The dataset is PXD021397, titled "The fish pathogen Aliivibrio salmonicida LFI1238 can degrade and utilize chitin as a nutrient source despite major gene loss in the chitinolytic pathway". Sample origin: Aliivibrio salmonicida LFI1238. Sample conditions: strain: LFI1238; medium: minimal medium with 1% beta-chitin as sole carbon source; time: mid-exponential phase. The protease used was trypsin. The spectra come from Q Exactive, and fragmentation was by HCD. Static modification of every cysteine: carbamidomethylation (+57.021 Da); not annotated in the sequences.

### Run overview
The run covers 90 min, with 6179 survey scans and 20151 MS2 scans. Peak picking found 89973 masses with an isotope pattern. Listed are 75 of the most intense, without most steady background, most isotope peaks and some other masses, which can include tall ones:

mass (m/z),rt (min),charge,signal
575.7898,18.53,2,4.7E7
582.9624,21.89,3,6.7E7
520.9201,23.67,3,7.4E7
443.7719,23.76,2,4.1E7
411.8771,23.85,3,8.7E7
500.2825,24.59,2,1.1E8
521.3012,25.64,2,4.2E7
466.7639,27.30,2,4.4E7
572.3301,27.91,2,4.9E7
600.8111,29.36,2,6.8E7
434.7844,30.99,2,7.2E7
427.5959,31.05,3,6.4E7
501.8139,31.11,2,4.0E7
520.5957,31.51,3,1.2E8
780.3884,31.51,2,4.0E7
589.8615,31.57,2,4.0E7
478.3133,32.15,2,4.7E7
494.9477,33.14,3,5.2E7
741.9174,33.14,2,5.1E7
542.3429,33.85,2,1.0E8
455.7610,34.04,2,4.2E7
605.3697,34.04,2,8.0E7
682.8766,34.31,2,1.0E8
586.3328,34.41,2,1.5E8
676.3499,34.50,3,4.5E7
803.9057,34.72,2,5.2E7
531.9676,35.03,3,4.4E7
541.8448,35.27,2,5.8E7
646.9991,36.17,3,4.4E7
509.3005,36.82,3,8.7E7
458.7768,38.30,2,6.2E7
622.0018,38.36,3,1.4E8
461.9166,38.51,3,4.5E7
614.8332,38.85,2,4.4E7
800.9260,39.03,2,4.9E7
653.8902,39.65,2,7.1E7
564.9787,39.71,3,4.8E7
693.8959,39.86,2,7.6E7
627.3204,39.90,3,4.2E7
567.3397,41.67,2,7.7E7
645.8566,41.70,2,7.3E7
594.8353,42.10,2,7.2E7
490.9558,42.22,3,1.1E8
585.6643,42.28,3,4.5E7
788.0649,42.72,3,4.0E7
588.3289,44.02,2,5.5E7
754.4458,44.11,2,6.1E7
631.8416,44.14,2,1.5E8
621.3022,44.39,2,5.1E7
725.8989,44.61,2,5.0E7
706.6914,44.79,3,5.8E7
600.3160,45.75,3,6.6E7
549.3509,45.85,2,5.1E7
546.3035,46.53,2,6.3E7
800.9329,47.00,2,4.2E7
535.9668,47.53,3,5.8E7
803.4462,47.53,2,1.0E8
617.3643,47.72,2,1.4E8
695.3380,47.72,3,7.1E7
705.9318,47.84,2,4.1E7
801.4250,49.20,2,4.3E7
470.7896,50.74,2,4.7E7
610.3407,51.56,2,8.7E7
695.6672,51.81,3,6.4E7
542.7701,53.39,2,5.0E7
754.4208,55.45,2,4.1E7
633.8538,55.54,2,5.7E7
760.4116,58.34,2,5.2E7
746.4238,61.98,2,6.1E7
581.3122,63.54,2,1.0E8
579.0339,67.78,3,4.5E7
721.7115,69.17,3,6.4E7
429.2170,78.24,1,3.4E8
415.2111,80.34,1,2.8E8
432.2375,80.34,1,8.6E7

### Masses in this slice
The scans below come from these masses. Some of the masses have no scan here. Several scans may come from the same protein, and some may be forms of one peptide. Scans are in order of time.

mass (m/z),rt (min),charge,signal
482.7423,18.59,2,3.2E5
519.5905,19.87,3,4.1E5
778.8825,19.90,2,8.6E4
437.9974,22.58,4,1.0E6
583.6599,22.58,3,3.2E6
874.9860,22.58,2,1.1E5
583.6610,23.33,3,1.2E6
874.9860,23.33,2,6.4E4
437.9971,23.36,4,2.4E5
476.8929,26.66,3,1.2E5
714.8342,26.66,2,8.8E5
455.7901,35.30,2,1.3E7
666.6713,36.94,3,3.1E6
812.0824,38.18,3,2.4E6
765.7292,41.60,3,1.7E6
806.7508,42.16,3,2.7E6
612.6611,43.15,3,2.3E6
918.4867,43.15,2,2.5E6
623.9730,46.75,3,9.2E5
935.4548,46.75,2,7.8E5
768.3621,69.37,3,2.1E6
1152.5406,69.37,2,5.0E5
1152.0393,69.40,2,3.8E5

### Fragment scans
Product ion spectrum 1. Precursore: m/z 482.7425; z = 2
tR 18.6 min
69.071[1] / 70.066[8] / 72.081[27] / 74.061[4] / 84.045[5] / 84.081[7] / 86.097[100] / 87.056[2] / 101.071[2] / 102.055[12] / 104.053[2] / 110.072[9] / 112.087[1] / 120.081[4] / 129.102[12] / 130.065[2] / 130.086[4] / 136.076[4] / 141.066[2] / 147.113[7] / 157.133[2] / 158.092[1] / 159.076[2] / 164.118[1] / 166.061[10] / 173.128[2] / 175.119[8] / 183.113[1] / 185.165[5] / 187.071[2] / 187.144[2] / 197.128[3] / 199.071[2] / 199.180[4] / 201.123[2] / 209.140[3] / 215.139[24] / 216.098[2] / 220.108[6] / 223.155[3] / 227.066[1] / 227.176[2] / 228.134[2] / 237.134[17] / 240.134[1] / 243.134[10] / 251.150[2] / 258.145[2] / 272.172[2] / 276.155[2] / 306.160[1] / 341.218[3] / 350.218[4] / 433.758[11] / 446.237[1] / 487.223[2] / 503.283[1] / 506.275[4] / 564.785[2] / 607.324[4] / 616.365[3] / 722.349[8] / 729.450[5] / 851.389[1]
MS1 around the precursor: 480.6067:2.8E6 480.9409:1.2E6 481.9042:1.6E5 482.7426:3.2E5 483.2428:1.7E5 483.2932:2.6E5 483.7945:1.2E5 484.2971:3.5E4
Fragment ions: 175.12 [y1] | 306.16 [y2] | 506.28 [y4] | 607.32 [y5] | 722.35 [y6] | 851.39 [y7] | 243.13 [b2] | 158.09 [y1-NH3] | 215.14 [a2] | 173.13 [internal-SI-CO] | 183.11 [internal-SI-H2O] | 201.12 [internal-SI] | 74.06 [imm(T)] | 84.05 [imm(E-H2O)] | 86.10 [imm(L/I)] | 102.06 [imm(E)] | 104.05 [imm(M)] | 112.09 [imm(R-NH3)]
Shortlist: {"LEDTSIMR": 0.99}
Protein: Multidrug transporter, HlyD family (VSAL_I0090, B6EP36)
Apparently also in the isolation window: VHIINLEK (2+), giving 147.11 [y1] | 237.13 [b2] | 276.16 [y2] | 350.22 [b3] | 503.28 [y4] | 616.37 [y5] | 729.45 [y6]

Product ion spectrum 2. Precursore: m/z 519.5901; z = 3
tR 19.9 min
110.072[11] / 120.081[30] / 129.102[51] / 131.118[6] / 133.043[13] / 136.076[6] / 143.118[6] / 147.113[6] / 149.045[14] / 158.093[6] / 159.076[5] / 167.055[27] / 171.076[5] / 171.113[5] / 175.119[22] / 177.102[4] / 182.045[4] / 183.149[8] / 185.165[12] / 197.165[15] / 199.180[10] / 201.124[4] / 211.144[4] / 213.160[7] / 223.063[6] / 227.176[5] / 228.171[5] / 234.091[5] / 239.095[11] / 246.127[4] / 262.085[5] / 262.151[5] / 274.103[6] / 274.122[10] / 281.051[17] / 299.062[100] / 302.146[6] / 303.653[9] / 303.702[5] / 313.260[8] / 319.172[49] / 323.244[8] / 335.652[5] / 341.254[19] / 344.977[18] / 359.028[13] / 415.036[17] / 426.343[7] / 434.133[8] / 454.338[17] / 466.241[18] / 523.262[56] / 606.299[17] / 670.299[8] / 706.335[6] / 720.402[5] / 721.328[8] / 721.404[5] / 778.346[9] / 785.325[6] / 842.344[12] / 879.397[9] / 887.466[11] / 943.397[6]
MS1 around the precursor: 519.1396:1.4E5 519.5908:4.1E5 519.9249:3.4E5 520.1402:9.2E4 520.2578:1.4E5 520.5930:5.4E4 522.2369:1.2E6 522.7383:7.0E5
Fragment ions: 175.12 [y1] | 262.15 [y2] | 319.17 [y3] | 466.24 [y4] | 523.26 [y5] | 670.30 [y6] | 335.65 [y6 2+] | 785.33 [y7] | 842.34 [y8] | 943.40 [y9] | 228.17 [b2] | 341.25 [b3] | 454.34 [b4] | 887.47 [b8] | 158.09 [y1-NH3] | 302.15 [y3-NH3] | 606.30 [y6-CH4SO] | 303.65 [y6-CH4SO 2+] | 721.33 [y7-CH4SO] | 778.35 [y8-CH4SO] | 879.40 [y9-CH4SO] | 211.14 [b2-NH3] | 323.24 [b3-H2O] | 313.26 [a3] | 426.34 [a4] | 274.10 [internal-TGD] | 434.13 [internal-CTGD] | 120.08 [imm(F)] | 133.04 [imm(C(cam))]
Shortlist: {"KVILCTGDM[Oxidation]GFGSR": 0.99}
Protein: Serine--tRNA ligase (serS, B6ENN5)

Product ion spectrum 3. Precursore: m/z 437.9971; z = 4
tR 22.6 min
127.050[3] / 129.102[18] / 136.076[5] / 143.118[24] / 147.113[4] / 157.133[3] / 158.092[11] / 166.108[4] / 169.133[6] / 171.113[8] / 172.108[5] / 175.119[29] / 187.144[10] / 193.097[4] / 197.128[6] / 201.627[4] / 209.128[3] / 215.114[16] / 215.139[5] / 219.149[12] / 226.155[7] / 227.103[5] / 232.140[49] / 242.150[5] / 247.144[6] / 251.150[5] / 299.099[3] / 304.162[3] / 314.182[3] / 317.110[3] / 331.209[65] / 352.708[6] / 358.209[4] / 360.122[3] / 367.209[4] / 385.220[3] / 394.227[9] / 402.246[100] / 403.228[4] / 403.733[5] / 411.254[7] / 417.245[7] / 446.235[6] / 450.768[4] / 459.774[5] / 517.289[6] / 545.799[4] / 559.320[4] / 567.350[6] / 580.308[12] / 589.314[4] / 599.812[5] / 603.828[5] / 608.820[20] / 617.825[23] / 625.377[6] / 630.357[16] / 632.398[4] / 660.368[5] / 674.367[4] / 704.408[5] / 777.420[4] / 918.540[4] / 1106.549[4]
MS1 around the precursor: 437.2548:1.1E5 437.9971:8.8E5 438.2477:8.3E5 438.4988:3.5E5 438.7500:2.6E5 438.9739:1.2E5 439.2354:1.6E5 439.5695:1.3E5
Fragment ions: 175.12 [y1] | 232.14 [y2] | 331.21 [y3] | 166.11 [y3 2+] | 402.25 [y4] | 201.63 [y4 2+] | 226.16 [b2] | 567.35 [b5] | 704.41 [b6] | 352.71 [b6 2+] | 403.23 [b7 2+] | 918.54 [b8] | 459.77 [b8 2+] | 517.29 [b9 2+] | 545.80 [b10 2+] | 589.31 [b11 2+] | 617.83 [b12 2+] | 674.37 [b13 2+] | 158.09 [y1-NH3] | 215.11 [y2-NH3] | 314.18 [y3-NH3] | 385.22 [y4-NH3] | 209.13 [b2-NH3] | 394.23 [b7-H2O 2+] | 450.77 [b8-H2O 2+] | 580.31 [b11-H2O 2+] | 608.82 [b12-H2O 2+] | 143.12 [internal-GL-CO] | 171.11 [internal-GL] | 187.14 [internal-TL-CO] | 197.13 [internal-TL-H2O] | 215.14 [internal-TL] | 227.10 [internal-PE] | 242.15 [internal-GLA] | 317.11 [internal-N[Deamidated]GSG]
Shortlist: {"KPELVHTLN[Deamidated]GSGLAVGR": 0.98}
Protein: Serine--tRNA ligase (serS, B6ENN5)

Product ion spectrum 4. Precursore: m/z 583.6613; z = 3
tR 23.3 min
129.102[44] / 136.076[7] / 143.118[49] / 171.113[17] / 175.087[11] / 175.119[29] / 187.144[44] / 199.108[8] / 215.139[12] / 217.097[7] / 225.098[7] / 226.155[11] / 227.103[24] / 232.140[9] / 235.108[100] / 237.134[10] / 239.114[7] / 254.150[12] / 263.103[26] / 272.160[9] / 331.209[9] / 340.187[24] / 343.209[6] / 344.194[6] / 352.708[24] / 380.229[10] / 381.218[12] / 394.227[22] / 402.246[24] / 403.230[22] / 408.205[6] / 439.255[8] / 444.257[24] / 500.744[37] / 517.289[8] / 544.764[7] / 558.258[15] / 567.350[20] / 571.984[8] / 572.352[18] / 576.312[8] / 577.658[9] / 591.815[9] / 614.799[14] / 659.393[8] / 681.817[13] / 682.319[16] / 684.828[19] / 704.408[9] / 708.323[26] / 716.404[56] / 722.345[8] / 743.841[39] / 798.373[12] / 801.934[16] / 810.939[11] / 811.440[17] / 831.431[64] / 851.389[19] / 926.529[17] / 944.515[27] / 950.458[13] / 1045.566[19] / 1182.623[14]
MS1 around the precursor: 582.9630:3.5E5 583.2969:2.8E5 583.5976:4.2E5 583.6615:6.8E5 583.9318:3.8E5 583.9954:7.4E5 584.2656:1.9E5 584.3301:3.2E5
The same neutral mass as scan 3, at another charge. Shared peaks include scan 3's b6, b6 2+, b7 2+, b9 2+, y1, y2, y3 and y4.
Fragment ions: 175.12 [y1] | 232.14 [y2] | 331.21 [y3] | 402.25 [y4] | 572.35 [y6] | 716.40 [y8] | 831.43 [y9] | 944.52 [y10] | 1045.57 [y11] | 1182.62 [y12] | 591.82 [y12 2+] | 810.94 [y16 2+] | 226.16 [b2] | 567.35 [b5] | 704.41 [b6] | 352.71 [b6 2+] | 403.23 [b7 2+] | 517.29 [b9 2+] | 801.93 [y16-H2O 2+] | 344.19 [b6-NH3 2+] | 394.23 [b7-H2O 2+] | 577.66 [precursor-H2O 3+] | 340.19 [internal-PEL] | 439.26 [internal-PELV] | 576.31 [internal-PELVH] | 811.44 [y16 2+ 13C]
Shortlist: {"KPELVHTLN[Deamidated]GSGLAVGR": 0.99}
Protein: Serine--tRNA ligase (serS, B6ENN5)

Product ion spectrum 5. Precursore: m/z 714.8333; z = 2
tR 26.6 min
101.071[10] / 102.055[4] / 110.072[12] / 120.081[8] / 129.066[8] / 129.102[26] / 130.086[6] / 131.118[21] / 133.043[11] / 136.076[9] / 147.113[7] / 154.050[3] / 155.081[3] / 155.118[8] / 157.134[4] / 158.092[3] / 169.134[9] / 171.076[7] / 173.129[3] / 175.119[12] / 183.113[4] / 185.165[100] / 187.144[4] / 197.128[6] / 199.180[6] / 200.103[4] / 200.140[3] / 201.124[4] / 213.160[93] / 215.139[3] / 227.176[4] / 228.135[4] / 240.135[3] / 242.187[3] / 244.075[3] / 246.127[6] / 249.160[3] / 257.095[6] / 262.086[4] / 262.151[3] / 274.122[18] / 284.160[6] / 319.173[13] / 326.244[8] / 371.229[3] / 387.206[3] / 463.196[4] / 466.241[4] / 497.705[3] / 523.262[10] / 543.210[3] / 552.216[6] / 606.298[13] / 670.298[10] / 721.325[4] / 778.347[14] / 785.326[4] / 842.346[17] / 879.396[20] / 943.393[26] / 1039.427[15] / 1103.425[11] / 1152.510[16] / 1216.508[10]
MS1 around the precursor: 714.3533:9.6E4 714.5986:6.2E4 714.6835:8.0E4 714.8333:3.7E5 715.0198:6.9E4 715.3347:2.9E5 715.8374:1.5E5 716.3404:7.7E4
Relative to scan 2, this peptide measures about 128.10 Da lighter. The peaks in common include scan 2's y2, y3, y4, y5, y6, y7, y8 and y9. Moved by the same mass: scan 2's b3 to 213.16 (b2 here), b4 to 326.24 (b3 here).
Fragment ions: 175.12 [y1] | 262.15 [y2] | 319.17 [y3] | 466.24 [y4] | 523.26 [y5] | 670.30 [y6] | 785.33 [y7] | 842.35 [y8] | 943.39 [y9] | 1103.43 [y10] | 552.22 [y10 2+] | 1216.51 [y11] | 213.16 [b2] | 326.24 [b3] | 158.09 [y1-NH3] | 606.30 [y6-CH4SO] | 721.33 [y7-CH4SO] | 778.35 [y8-CH4SO] | 879.40 [y9-CH4SO] | 463.20 [y9-H2O 2+] | 1039.43 [y10-CH4SO] | 543.21 [y10-H2O 2+] | 1152.51 [y11-CH4SO] | 185.17 [a2] | 199.18 [internal-IL-CO] | 227.18 [internal-IL] | 244.08 [internal-CT-H2O] | 246.13 [internal-LC-CO] | 262.09 [internal-CT] | 274.12 [internal-LC] | 387.21 [internal-ILC] | 120.08 [imm(F)] | 133.04 [imm(C(cam))]
Shortlist: {"VILCTGDM[Oxidation]GFGSR": 0.99}
Protein: Serine--tRNA ligase (serS, B6ENN5)

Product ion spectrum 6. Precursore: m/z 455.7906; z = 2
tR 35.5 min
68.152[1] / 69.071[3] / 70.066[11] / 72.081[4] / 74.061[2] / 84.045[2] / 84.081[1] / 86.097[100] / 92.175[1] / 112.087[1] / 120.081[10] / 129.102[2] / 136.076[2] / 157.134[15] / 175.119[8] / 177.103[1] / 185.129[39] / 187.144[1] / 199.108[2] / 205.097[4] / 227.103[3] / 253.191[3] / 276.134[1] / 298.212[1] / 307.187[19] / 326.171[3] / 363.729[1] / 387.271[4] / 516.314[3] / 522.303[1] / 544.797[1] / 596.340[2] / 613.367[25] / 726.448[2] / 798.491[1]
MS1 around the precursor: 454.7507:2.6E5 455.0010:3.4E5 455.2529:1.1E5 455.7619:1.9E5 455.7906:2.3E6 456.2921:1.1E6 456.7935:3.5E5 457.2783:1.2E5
Fragment ions: 175.12 [y1] | 387.27 [y3] | 516.31 [y4] | 613.37 [y5] | 307.19 [y5 2+] | 726.45 [y6] | 363.73 [y6 2+] | 185.13 [b2] | 298.21 [b3] | 596.34 [y5-NH3] | 157.13 [a2] | 199.11 [internal-PE-CO] | 227.10 [internal-PE] | 326.17 [internal-PEV] | 70.07 [imm(P)] | 72.08 [imm(V)] | 84.05 [imm(E-H2O)] | 86.10 [imm(L/I)] | 112.09 [imm(R-NH3)]
Shortlist: {"IAIPEVLR": 0.99}
Protein: Serine--tRNA ligase (serS, B6ENN5)

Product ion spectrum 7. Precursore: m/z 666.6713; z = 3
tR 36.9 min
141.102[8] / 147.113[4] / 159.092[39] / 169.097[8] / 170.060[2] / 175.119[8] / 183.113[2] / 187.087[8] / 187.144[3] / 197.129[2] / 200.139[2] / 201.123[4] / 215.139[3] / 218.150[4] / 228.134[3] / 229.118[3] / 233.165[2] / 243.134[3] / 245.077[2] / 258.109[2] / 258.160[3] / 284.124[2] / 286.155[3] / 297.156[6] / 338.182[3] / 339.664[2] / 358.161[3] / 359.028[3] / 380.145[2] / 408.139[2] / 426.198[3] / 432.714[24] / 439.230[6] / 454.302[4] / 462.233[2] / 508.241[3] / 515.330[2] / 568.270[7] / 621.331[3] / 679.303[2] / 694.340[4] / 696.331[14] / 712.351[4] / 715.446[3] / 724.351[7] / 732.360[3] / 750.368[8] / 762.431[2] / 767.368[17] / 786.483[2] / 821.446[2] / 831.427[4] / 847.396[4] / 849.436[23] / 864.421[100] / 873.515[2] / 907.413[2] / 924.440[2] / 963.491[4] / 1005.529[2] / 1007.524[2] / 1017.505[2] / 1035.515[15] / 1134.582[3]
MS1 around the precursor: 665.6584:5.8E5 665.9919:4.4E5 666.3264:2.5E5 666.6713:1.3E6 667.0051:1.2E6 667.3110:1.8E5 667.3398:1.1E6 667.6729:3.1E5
Fragment ions: 175.12 [y1] | 338.18 [y2] | 439.23 [y3] | 568.27 [y4] | 696.33 [y5] | 767.37 [y6] | 864.42 [y7] | 432.71 [y7 2+] | 963.49 [y8] | 508.24 [b4] | 621.33 [b5] | 750.37 [b6] | 849.44 [b7] | 1035.52 [b8] | 1134.58 [b9] | 679.30 [y5-NH3] | 339.66 [y5-H2O 2+] | 847.40 [y7-NH3] | 732.36 [b6-H2O] | 831.43 [b7-H2O] | 1017.51 [b8-H2O] | 821.45 [a7] | 1007.52 [a8] | 141.10 [internal-PA-CO] | 169.10 [internal-PA] | 197.13 [internal-VP] | 201.12 [internal-DL-CO] | 215.14 [internal-LE-CO] | 229.12 [internal-DL] | 243.13 [internal-LE] | 258.11 [internal-QE] | 258.16 [internal-VW-CO] | 286.16 [internal-VW] | 297.16 [internal-PAQ] | 358.16 [internal-DLE] | 380.15 [internal-TYD] | 426.20 [internal-PAQE] | 159.09 [imm(W)]
Shortlist: {"KTYDLEVWVPAQETYR": 0.99}
Protein: Serine--tRNA ligase (serS, B6ENN5)

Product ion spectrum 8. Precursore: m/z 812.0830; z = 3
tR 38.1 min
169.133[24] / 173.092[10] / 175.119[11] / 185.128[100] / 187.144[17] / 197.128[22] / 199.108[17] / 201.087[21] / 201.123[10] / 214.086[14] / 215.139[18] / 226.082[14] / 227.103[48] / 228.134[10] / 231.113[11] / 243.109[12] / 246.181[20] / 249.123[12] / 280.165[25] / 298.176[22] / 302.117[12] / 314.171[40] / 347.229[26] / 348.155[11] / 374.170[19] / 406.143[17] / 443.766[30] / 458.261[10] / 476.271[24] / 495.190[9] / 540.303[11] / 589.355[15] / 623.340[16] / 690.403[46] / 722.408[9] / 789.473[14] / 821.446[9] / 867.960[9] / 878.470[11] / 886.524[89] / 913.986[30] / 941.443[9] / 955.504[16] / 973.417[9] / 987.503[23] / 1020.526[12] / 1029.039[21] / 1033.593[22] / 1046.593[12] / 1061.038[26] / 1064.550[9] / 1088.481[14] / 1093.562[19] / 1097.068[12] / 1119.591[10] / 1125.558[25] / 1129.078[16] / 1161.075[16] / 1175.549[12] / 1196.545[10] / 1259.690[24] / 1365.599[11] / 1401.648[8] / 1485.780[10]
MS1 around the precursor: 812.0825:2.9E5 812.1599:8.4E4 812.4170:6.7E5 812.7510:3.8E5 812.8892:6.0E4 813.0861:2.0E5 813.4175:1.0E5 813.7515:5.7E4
Fragment ions: 246.18 [y2] | 347.23 [y3] | 476.27 [y4] | 589.36 [y5] | 690.40 [y6] | 789.47 [y7] | 886.52 [y8] | 443.77 [y8 2+] | 1033.59 [y9] | 1259.69 [y11] | 1485.78 [y13] | 821.45 [y14 2+] | 878.47 [y15 2+] | 913.99 [y16 2+] | 987.50 [y17 2+] | 1061.04 [y18 2+] | 1125.56 [y19 2+] | 1161.08 [y20 2+] | 185.13 [b2] | 314.17 [b3] | 1175.55 [b10] | 1401.65 [b12] | 458.26 [y4-H2O] | 955.50 [y17-CH4SO 2+] | 1029.04 [y18-CH4SO 2+] | 1093.56 [y19-CH4SO 2+] | 1129.08 [y20-CH4SO 2+] | 169.13 [internal-PV-CO] | 173.09 [internal-AE-CO] | 187.14 [internal-TI-CO] | 197.13 [internal-PV] | 199.11 [internal-PE-CO] | 201.09 [internal-AE] | 201.12 [internal-VT] | 215.14 [internal-TI] | 227.10 [internal-PE] | 280.17 [internal-PVT-H2O] | 298.18 [internal-PVT] | 348.16 [internal-AEF] | 374.17 [internal-PEF] | 495.19 [internal-AEFM[Oxidation]] | 540.30 [internal-PVTIE]
Shortlist: {"IAEFM[Oxidation]ANRPEPEFPVTIETVK": 0.99}
Protein: Multidrug transporter, HlyD family (VSAL_I0090, B6EP36)

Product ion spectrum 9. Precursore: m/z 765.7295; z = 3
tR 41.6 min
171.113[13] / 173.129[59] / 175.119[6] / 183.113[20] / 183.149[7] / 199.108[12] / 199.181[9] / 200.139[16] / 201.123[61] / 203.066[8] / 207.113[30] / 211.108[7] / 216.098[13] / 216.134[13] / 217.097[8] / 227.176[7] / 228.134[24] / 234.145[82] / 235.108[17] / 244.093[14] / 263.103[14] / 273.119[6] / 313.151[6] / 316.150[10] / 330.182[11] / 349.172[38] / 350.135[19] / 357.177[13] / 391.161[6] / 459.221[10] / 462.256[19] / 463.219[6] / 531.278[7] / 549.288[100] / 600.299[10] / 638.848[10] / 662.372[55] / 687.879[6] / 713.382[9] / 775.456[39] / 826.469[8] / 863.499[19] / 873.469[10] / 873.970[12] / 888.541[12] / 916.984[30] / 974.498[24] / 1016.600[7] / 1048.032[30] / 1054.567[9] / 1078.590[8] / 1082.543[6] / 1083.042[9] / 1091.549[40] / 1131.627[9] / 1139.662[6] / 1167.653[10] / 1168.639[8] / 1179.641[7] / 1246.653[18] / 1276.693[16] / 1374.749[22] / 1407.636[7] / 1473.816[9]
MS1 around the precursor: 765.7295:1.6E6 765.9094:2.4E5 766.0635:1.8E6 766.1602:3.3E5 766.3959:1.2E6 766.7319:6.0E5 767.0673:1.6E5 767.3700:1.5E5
Fragment ions: 234.15 [y2] | 349.17 [y3] | 462.26 [y4] | 549.29 [y5] | 662.37 [y6] | 775.46 [y7] | 888.54 [y8] | 1016.60 [y9] | 1131.63 [y10] | 1246.65 [y11] | 1374.75 [y12] | 687.88 [y12 2+] | 1473.82 [y13] | 873.47 [y16 2+] | 916.98 [y17 2+] | 974.50 [y18 2+] | 1048.03 [y19 2+] | 1091.55 [y20 2+] | 201.12 [b2] | 463.22 [b4] | 1407.64 [b13] | 216.13 [y2-H2O] | 531.28 [y5-H2O] | 1082.54 [y20-H2O 2+] | 1083.04 [y20-NH3 2+] | 183.11 [b2-H2O] | 330.18 [b3-H2O] | 173.13 [a2] | 199.18 [internal-LL-CO] | 200.14 [internal-QV-CO] | 203.07 [internal-DS] | 207.11 [internal-SF-CO] | 216.10 [internal-SQ] | 217.10 [internal-SF-H2O] | 227.18 [internal-LL] | 228.13 [internal-QV] | 235.11 [internal-SF] | 244.09 [internal-DQ] | 263.10 [internal-FD] | 273.12 [internal-GSQ] | 316.15 [internal-SLD] | 350.14 [internal-SFD] | 357.18 [internal-DQL] | 873.97 [y16 2+ 13C]
Shortlist: {"ISFDSGSQVKDDQLLISLDSK": 0.99}
Protein: Multidrug transporter, HlyD family (VSAL_I0090, B6EP36)

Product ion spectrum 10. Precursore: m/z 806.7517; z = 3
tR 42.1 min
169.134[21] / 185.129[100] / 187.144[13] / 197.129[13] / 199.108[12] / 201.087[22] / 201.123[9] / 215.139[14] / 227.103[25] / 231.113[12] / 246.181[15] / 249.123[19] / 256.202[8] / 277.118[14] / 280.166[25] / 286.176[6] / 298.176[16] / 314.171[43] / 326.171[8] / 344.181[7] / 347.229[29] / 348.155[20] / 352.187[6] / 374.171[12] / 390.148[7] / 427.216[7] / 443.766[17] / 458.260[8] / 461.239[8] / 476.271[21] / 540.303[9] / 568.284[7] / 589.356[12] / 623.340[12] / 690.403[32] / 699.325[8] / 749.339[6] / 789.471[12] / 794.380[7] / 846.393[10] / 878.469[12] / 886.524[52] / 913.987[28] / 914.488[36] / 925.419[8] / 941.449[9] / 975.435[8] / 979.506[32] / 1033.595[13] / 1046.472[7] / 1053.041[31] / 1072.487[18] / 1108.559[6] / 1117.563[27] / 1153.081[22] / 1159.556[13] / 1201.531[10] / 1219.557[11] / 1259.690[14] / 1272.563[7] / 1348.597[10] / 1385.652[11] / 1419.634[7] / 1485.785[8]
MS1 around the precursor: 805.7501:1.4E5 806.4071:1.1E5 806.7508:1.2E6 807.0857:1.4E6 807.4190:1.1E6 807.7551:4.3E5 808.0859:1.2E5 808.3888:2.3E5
Against scan 8, this peptide measures about 15.99 Da lighter. The peaks in common include that scan's y7, y8, y8 2+, y9, y11, y13, y15 2+ and y16 2+. Moved by the same mass, divided by the ion's charge: that scan's b10 to 1159.56, b12 to 1385.65, y17 2+ to 979.51, y18 2+ to 1053.04, y19 2+ to 1117.56.
Fragment ions: 246.18 [y2] | 347.23 [y3] | 476.27 [y4] | 589.36 [y5] | 690.40 [y6] | 789.47 [y7] | 886.52 [y8] | 443.77 [y8 2+] | 1033.60 [y9] | 1259.69 [y11] | 1485.79 [y13] | 878.47 [y15 2+] | 913.99 [y16 2+] | 979.51 [y17 2+] | 1053.04 [y18 2+] | 1117.56 [y19 2+] | 1153.08 [y20 2+] | 185.13 [b2] | 314.17 [b3] | 461.24 [b4] | 1159.56 [b10] | 1385.65 [b12] | 458.26 [y4-H2O] | 1108.56 [y19-H2O 2+] | 286.18 [a3] | 169.13 [internal-PV-CO] | 187.14 [internal-TI-CO] | 197.13 [internal-PV] | 199.11 [internal-PE-CO] | 201.09 [internal-AE] | 201.12 [internal-VT] | 215.14 [internal-TI] | 227.10 [internal-PE] | 249.12 [internal-EF-CO] | 277.12 [internal-EF] | 280.17 [internal-PVT-H2O] | 298.18 [internal-PVT] | 326.17 [internal-TIE-H2O] | 344.18 [internal-TIE] | 348.16 [internal-AEF] | 374.17 [internal-PEF] | 540.30 [internal-PVTIE] | 914.49 [y16 2+ 13C]
Shortlist: {"IAEFMANRPEPEFPVTIETVK": 0.99}
Protein: Multidrug transporter, HlyD family (VSAL_I0090, B6EP36)

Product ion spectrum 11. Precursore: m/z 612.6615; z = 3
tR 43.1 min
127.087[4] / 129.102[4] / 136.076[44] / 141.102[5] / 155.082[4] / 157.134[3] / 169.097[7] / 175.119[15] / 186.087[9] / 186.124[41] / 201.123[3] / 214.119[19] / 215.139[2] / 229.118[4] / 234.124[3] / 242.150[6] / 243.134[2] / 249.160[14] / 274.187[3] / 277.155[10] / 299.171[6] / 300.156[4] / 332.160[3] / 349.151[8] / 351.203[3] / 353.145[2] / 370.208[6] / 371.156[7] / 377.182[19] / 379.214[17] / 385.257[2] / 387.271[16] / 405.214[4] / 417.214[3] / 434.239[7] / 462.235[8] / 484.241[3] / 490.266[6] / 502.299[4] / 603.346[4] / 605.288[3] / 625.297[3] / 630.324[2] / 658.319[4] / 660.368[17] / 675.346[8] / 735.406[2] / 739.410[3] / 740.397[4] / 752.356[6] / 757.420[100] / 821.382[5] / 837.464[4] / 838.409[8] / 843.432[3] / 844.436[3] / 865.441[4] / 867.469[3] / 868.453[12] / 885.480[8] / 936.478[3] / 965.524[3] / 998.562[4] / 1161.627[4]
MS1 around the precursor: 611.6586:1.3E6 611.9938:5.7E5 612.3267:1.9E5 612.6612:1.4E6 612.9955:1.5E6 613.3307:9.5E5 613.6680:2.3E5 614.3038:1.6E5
Fragment ions: 175.12 [y1] | 274.19 [y2] | 387.27 [y3] | 502.30 [y4] | 603.35 [y5] | 660.37 [y6] | 757.42 [y7] | 379.21 [y7 2+] | 885.48 [y8] | 998.56 [y9] | 1161.63 [y10] | 214.12 [b2] | 377.18 [b3] | 490.27 [b4] | 675.35 [b6] | 838.41 [b7] | 739.41 [y7-H2O] | 740.40 [y7-NH3] | 370.21 [y7-H2O 2+] | 867.47 [y8-H2O] | 868.45 [y8-NH3] | 434.24 [y8-H2O 2+] | 658.32 [b6-NH3] | 821.38 [b7-NH3] | 186.12 [a2] | 127.09 [internal-PG-CO] | 155.08 [internal-PG] | 186.09 [internal-GQ] | 201.12 [internal-DI-CO] | 229.12 [internal-DI] | 242.15 [internal-LQ] | 249.16 [internal-YL-CO] | 277.16 [internal-YL] | 299.17 [internal-LGQ] | 349.15 [internal-GQY] | 371.16 [internal-PGTD] | 405.21 [internal-QYL] | 462.24 [internal-YLGQ] | 484.24 [internal-PGTDI] | 136.08 [imm(Y)]
Shortlist: {"NVYLGQYLQPGTDIVR": 0.99}
Protein: Multidrug transporter, HlyD family (VSAL_I0090, B6EP36)

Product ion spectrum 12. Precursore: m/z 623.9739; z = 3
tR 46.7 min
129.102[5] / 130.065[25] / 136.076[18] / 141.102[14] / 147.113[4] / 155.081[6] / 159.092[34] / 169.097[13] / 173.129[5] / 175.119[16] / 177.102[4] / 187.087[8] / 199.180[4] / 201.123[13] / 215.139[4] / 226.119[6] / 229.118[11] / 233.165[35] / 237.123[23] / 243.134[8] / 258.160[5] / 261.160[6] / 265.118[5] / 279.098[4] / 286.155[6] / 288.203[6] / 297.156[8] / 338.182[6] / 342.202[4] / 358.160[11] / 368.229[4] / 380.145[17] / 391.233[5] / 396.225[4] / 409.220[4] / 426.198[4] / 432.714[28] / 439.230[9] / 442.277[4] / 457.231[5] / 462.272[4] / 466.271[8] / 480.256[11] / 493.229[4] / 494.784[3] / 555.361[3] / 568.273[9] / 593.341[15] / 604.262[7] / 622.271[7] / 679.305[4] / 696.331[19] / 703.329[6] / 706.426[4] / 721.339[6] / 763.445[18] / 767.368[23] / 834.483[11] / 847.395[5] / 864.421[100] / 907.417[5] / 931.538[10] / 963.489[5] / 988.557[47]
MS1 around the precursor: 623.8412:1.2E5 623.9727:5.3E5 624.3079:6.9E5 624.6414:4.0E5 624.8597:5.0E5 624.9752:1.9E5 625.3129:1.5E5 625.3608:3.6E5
Against scan 7, this peptide measures about 128.09 Da lighter. The peaks in common include that scan's y2, y3, y4, y5, y6, y7, y7 2+ and y8. Shifted by that mass: that scan's b4 to 380.15 (b3 here), b5 to 493.23 (b4 here), b6 to 622.27 (b5 here), b7 to 721.34 (b6 here), b8 to 907.42 (b7 here).
Fragment ions: 175.12 [y1] | 338.18 [y2] | 439.23 [y3] | 568.27 [y4] | 696.33 [y5] | 767.37 [y6] | 864.42 [y7] | 432.71 [y7 2+] | 963.49 [y8] | 265.12 [b2] | 380.15 [b3] | 493.23 [b4] | 622.27 [b5] | 721.34 [b6] | 907.42 [b7] | 679.31 [y5-NH3] | 847.40 [y7-NH3] | 604.26 [b5-H2O] | 703.33 [b6-H2O] | 237.12 [a2] | 141.10 [internal-PA-CO] | 169.10 [internal-PA] | 201.12 [internal-DL-CO] | 215.14 [internal-LE-CO] | 229.12 [internal-DL] | 243.13 [internal-LE] | 258.16 [internal-VW-CO] | 279.10 [internal-YD] | 286.16 [internal-VW] | 297.16 [internal-PAQ] | 342.20 [internal-LEV] | 358.16 [internal-DLE] | 396.23 [internal-VPAQ] | 426.20 [internal-PAQE] | 457.23 [internal-DLEV] | 136.08 [imm(Y)] | 159.09 [imm(W)]
Shortlist: {"TYDLEVWVPAQETYR": 0.99}
Protein: Serine--tRNA ligase (serS, B6ENN5)
Apparently also in the isolation window: FIGPAGLLAAYR (2+), giving 261.16 [b2] | 409.22 [y3] | 480.26 [y4] | 593.34 [y5] | 706.43 [y6] | 763.45 [y7] | 834.48 [y8] | 931.54 [y9] | 988.56 [y10]

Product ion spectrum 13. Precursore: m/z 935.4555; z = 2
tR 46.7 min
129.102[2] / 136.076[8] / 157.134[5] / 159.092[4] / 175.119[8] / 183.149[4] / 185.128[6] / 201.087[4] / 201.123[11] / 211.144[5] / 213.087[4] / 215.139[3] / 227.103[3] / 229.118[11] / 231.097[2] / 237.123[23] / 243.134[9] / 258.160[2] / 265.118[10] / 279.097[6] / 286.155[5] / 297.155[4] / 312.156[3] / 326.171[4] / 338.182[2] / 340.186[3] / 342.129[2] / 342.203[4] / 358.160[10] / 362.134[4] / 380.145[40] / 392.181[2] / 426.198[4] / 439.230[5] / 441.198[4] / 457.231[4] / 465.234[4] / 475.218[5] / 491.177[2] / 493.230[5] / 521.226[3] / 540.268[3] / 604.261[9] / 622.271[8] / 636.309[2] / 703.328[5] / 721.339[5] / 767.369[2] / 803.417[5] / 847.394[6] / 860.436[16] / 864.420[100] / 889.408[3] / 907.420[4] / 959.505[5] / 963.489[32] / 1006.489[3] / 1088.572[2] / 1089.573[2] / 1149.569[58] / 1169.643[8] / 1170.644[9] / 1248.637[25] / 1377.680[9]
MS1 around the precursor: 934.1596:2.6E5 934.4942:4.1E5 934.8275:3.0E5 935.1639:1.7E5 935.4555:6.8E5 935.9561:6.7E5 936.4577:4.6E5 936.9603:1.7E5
The same neutral mass as scan 12, in a different charge state and at about the same time. Recurring here: that scan's b6, b7, y1, y2, y3, y6, y7 and y8.
Fragment ions: 175.12 [y1] | 338.18 [y2] | 439.23 [y3] | 767.37 [y6] | 864.42 [y7] | 963.49 [y8] | 1149.57 [y9] | 1248.64 [y10] | 1377.68 [y11] | 265.12 [b2] | 380.15 [b3] | 493.23 [b4] | 622.27 [b5] | 721.34 [b6] | 907.42 [b7] | 1006.49 [b8] | 847.39 [y7-NH3] | 362.13 [b3-H2O] | 475.22 [b4-H2O] | 604.26 [b5-H2O] | 703.33 [b6-H2O] | 889.41 [b7-H2O] | 237.12 [a2] | 465.23 [a4] | 201.12 [internal-DL-CO] | 213.09 [internal-ET-H2O] | 215.14 [internal-LE-CO] | 229.12 [internal-DL] | 231.10 [internal-ET] | 243.13 [internal-LE] | 258.16 [internal-VW-CO] | 279.10 [internal-YD] | 286.16 [internal-VW] | 297.16 [internal-PAQ] | 342.20 [internal-LEV] | 358.16 [internal-DLE] | 392.18 [internal-YDL] | 426.20 [internal-PAQE] | 457.23 [internal-DLEV] | 521.23 [internal-YDLE] | 136.08 [imm(Y)] | 159.09 [imm(W)]
Shortlist: {"TYDLEVWVPAQETYR": 0.99}
Protein: Serine--tRNA ligase (serS, B6ENN5)
Apparently also in the isolation window: IAEETPELIHQAAIDPLVGPQAFQGR (3+), giving 185.13 [b2] | 803.42 [y7] | 860.44 [y8] | 959.51 [y9] | 1169.64 [y11]

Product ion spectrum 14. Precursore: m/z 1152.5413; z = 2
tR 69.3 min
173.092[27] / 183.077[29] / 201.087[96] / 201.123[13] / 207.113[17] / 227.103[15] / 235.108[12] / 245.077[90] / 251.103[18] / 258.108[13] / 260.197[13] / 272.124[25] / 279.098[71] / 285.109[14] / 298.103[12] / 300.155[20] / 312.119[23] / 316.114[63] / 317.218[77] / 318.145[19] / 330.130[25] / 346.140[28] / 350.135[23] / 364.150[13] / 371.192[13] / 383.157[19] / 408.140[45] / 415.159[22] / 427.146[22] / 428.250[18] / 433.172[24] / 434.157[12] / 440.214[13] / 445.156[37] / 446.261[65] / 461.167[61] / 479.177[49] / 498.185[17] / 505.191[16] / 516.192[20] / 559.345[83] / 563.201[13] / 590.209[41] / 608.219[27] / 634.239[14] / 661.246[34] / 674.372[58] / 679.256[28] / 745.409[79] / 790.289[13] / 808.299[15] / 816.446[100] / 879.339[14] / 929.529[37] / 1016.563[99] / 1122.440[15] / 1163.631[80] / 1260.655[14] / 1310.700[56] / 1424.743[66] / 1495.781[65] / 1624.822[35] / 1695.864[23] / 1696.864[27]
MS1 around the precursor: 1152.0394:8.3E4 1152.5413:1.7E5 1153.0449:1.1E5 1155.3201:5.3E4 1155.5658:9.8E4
Fragment ions: 260.20 [y2] | 317.22 [y3] | 446.26 [y4] | 559.35 [y5] | 674.37 [y6] | 745.41 [y7] | 816.45 [y8] | 929.53 [y9] | 1016.56 [y10] | 1163.63 [y11] | 1310.70 [y12] | 1424.74 [y13] | 1495.78 [y14] | 1624.82 [y15] | 1695.86 [y16] | 201.09 [b2] | 364.15 [b3] | 479.18 [b4] | 608.22 [b5] | 679.26 [b6] | 808.30 [b7] | 879.34 [b8] | 428.25 [y4-H2O] | 183.08 [b2-H2O] | 346.14 [b3-H2O] | 461.17 [b4-H2O] | 590.21 [b5-H2O] | 661.25 [b6-H2O] | 790.29 [b7-H2O] | 1122.44 [b10-H2O] | 173.09 [a2] | 201.12 [internal-SL] | 207.11 [internal-AY-CO] | 235.11 [internal-AY] | 245.08 [internal-DE] | 251.10 [internal-YD-CO] | 258.11 [internal-AAD] | 272.12 [internal-AEA] | 279.10 [internal-YD] | 298.10 [internal-DEA-H2O] | 300.16 [internal-ADI] | 312.12 [internal-EAE-H2O] | 316.11 [internal-DEA] | 330.13 [internal-EAE] | 350.14 [internal-AYD] | 371.19 [internal-LAAD] | 408.14 [internal-YDE] | 445.16 [internal-DEAE] | 1696.86 [y16 13C]
Shortlist: {"EAYDEAEANFFSLAADIEGLK via the M+1 peak": 0.99}
Protein: Multidrug transporter, HlyD family (VSAL_I0090, B6EP36)

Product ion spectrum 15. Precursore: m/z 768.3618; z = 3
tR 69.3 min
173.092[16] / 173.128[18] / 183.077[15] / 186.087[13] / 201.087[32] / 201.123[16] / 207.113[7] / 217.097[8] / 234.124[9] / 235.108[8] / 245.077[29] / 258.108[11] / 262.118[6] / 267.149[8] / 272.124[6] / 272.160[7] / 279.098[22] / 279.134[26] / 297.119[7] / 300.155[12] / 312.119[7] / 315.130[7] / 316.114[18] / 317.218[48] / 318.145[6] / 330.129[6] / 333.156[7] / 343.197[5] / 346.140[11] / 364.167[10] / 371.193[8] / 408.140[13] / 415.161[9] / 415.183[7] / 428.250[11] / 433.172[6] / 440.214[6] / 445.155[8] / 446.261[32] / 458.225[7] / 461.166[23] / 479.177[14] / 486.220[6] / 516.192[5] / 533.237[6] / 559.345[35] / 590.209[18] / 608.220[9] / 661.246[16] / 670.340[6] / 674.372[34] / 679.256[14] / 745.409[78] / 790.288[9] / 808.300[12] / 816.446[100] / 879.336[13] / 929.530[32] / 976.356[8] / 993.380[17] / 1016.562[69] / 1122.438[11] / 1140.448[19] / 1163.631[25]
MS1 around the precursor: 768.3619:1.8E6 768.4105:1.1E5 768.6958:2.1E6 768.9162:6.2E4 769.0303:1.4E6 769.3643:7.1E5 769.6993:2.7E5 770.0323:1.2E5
Fragment ions: 317.22 [y3] | 446.26 [y4] | 559.35 [y5] | 674.37 [y6] | 745.41 [y7] | 816.45 [y8] | 929.53 [y9] | 1016.56 [y10] | 1163.63 [y11] | 201.09 [b2] | 479.18 [b4] | 608.22 [b5] | 679.26 [b6] | 808.30 [b7] | 879.34 [b8] | 993.38 [b9] | 1140.45 [b10] | 428.25 [y4-H2O] | 183.08 [b2-H2O] | 346.14 [b3-H2O] | 461.17 [b4-H2O] | 590.21 [b5-H2O] | 661.25 [b6-H2O] | 790.29 [b7-H2O] | 976.36 [b9-NH3] | 1122.44 [b10-H2O] | 173.09 [a2] | 173.13 [internal-SL-CO] | 186.09 [internal-AN] | 201.12 [internal-SL] | 207.11 [internal-AY-CO] | 234.12 [internal-NF-CO] | 235.11 [internal-AY] | 245.08 [internal-DE] | 258.11 [internal-AAD] | 262.12 [internal-NF] | 272.12 [internal-AEA] | 272.16 [internal-SLA] | 279.10 [internal-YD] | 297.12 [internal-EAN-H2O] | 300.16 [internal-ADI] | 312.12 [internal-EAE-H2O] | 315.13 [internal-EAN] | 316.11 [internal-DEA] | 330.13 [internal-EAE] | 333.16 [internal-ANF] | 343.20 [internal-SLAA] | 371.19 [internal-LAAD] | 408.14 [internal-YDE] | 415.18 [internal-DIEG] | 445.16 [internal-DEAE]
Shortlist: {"EAYDEAEANFFSLAADIEGLK": 0.99}
Protein: Multidrug transporter, HlyD family (VSAL_I0090, B6EP36)

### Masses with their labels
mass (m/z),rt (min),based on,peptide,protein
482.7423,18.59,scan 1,LEDTSIMR,"Multidrug transporter, HlyD family (B6EP36)"
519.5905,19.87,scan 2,KVILCTGDM[Oxidation]GFGSR,serS
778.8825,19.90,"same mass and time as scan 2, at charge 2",KVILCTGDM[Oxidation]GFGSR,serS
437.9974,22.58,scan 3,KPELVHTLN[Deamidated]GSGLAVGR,serS
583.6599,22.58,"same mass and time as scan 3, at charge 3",KPELVHTLN[Deamidated]GSGLAVGR,serS
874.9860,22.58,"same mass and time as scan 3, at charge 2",KPELVHTLN[Deamidated]GSGLAVGR,serS
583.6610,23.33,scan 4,KPELVHTLN[Deamidated]GSGLAVGR,serS
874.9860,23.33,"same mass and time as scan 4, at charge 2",KPELVHTLN[Deamidated]GSGLAVGR,serS
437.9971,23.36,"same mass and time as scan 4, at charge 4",KPELVHTLN[Deamidated]GSGLAVGR,serS
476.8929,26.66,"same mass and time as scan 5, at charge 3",VILCTGDM[Oxidation]GFGSR,serS
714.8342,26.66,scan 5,VILCTGDM[Oxidation]GFGSR,serS
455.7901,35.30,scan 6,IAIPEVLR,serS
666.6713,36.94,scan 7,KTYDLEVWVPAQETYR,serS
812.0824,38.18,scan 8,IAEFM[Oxidation]ANRPEPEFPVTIETVK,"Multidrug transporter, HlyD family (B6EP36)"
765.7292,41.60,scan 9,ISFDSGSQVKDDQLLISLDSK,"Multidrug transporter, HlyD family (B6EP36)"
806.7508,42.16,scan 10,IAEFMANRPEPEFPVTIETVK,"Multidrug transporter, HlyD family (B6EP36)"
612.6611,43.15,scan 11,NVYLGQYLQPGTDIVR,"Multidrug transporter, HlyD family (B6EP36)"
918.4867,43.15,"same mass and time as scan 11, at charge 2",NVYLGQYLQPGTDIVR,"Multidrug transporter, HlyD family (B6EP36)"
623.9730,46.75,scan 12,TYDLEVWVPAQETYR,serS
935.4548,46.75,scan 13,TYDLEVWVPAQETYR,serS
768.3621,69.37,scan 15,EAYDEAEANFFSLAADIEGLK,"Multidrug transporter, HlyD family (B6EP36)"
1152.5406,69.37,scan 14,EAYDEAEANFFSLAADIEGLK via the M+1 peak,"Multidrug transporter, HlyD family (B6EP36)"
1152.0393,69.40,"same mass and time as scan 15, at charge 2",EAYDEAEANFFSLAADIEGLK,"Multidrug transporter, HlyD family (B6EP36)"

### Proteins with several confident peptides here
- Scans 1, 8, 9, 10, 11, 14 and 15: 5 peptides of Multidrug transporter, HlyD family (VSAL_I0090, B6EP36). These scans cover residues 30-50, 83-103, 138-158 and 178-201 of its 368 residues.
- Scans 2, 3, 4, 5, 6, 7, 12 and 13: 6 peptides of Serine--tRNA ligase (serS, B6ENN5). These scans cover residues 330-359, 386-402 and 418-425 of its 435 residues.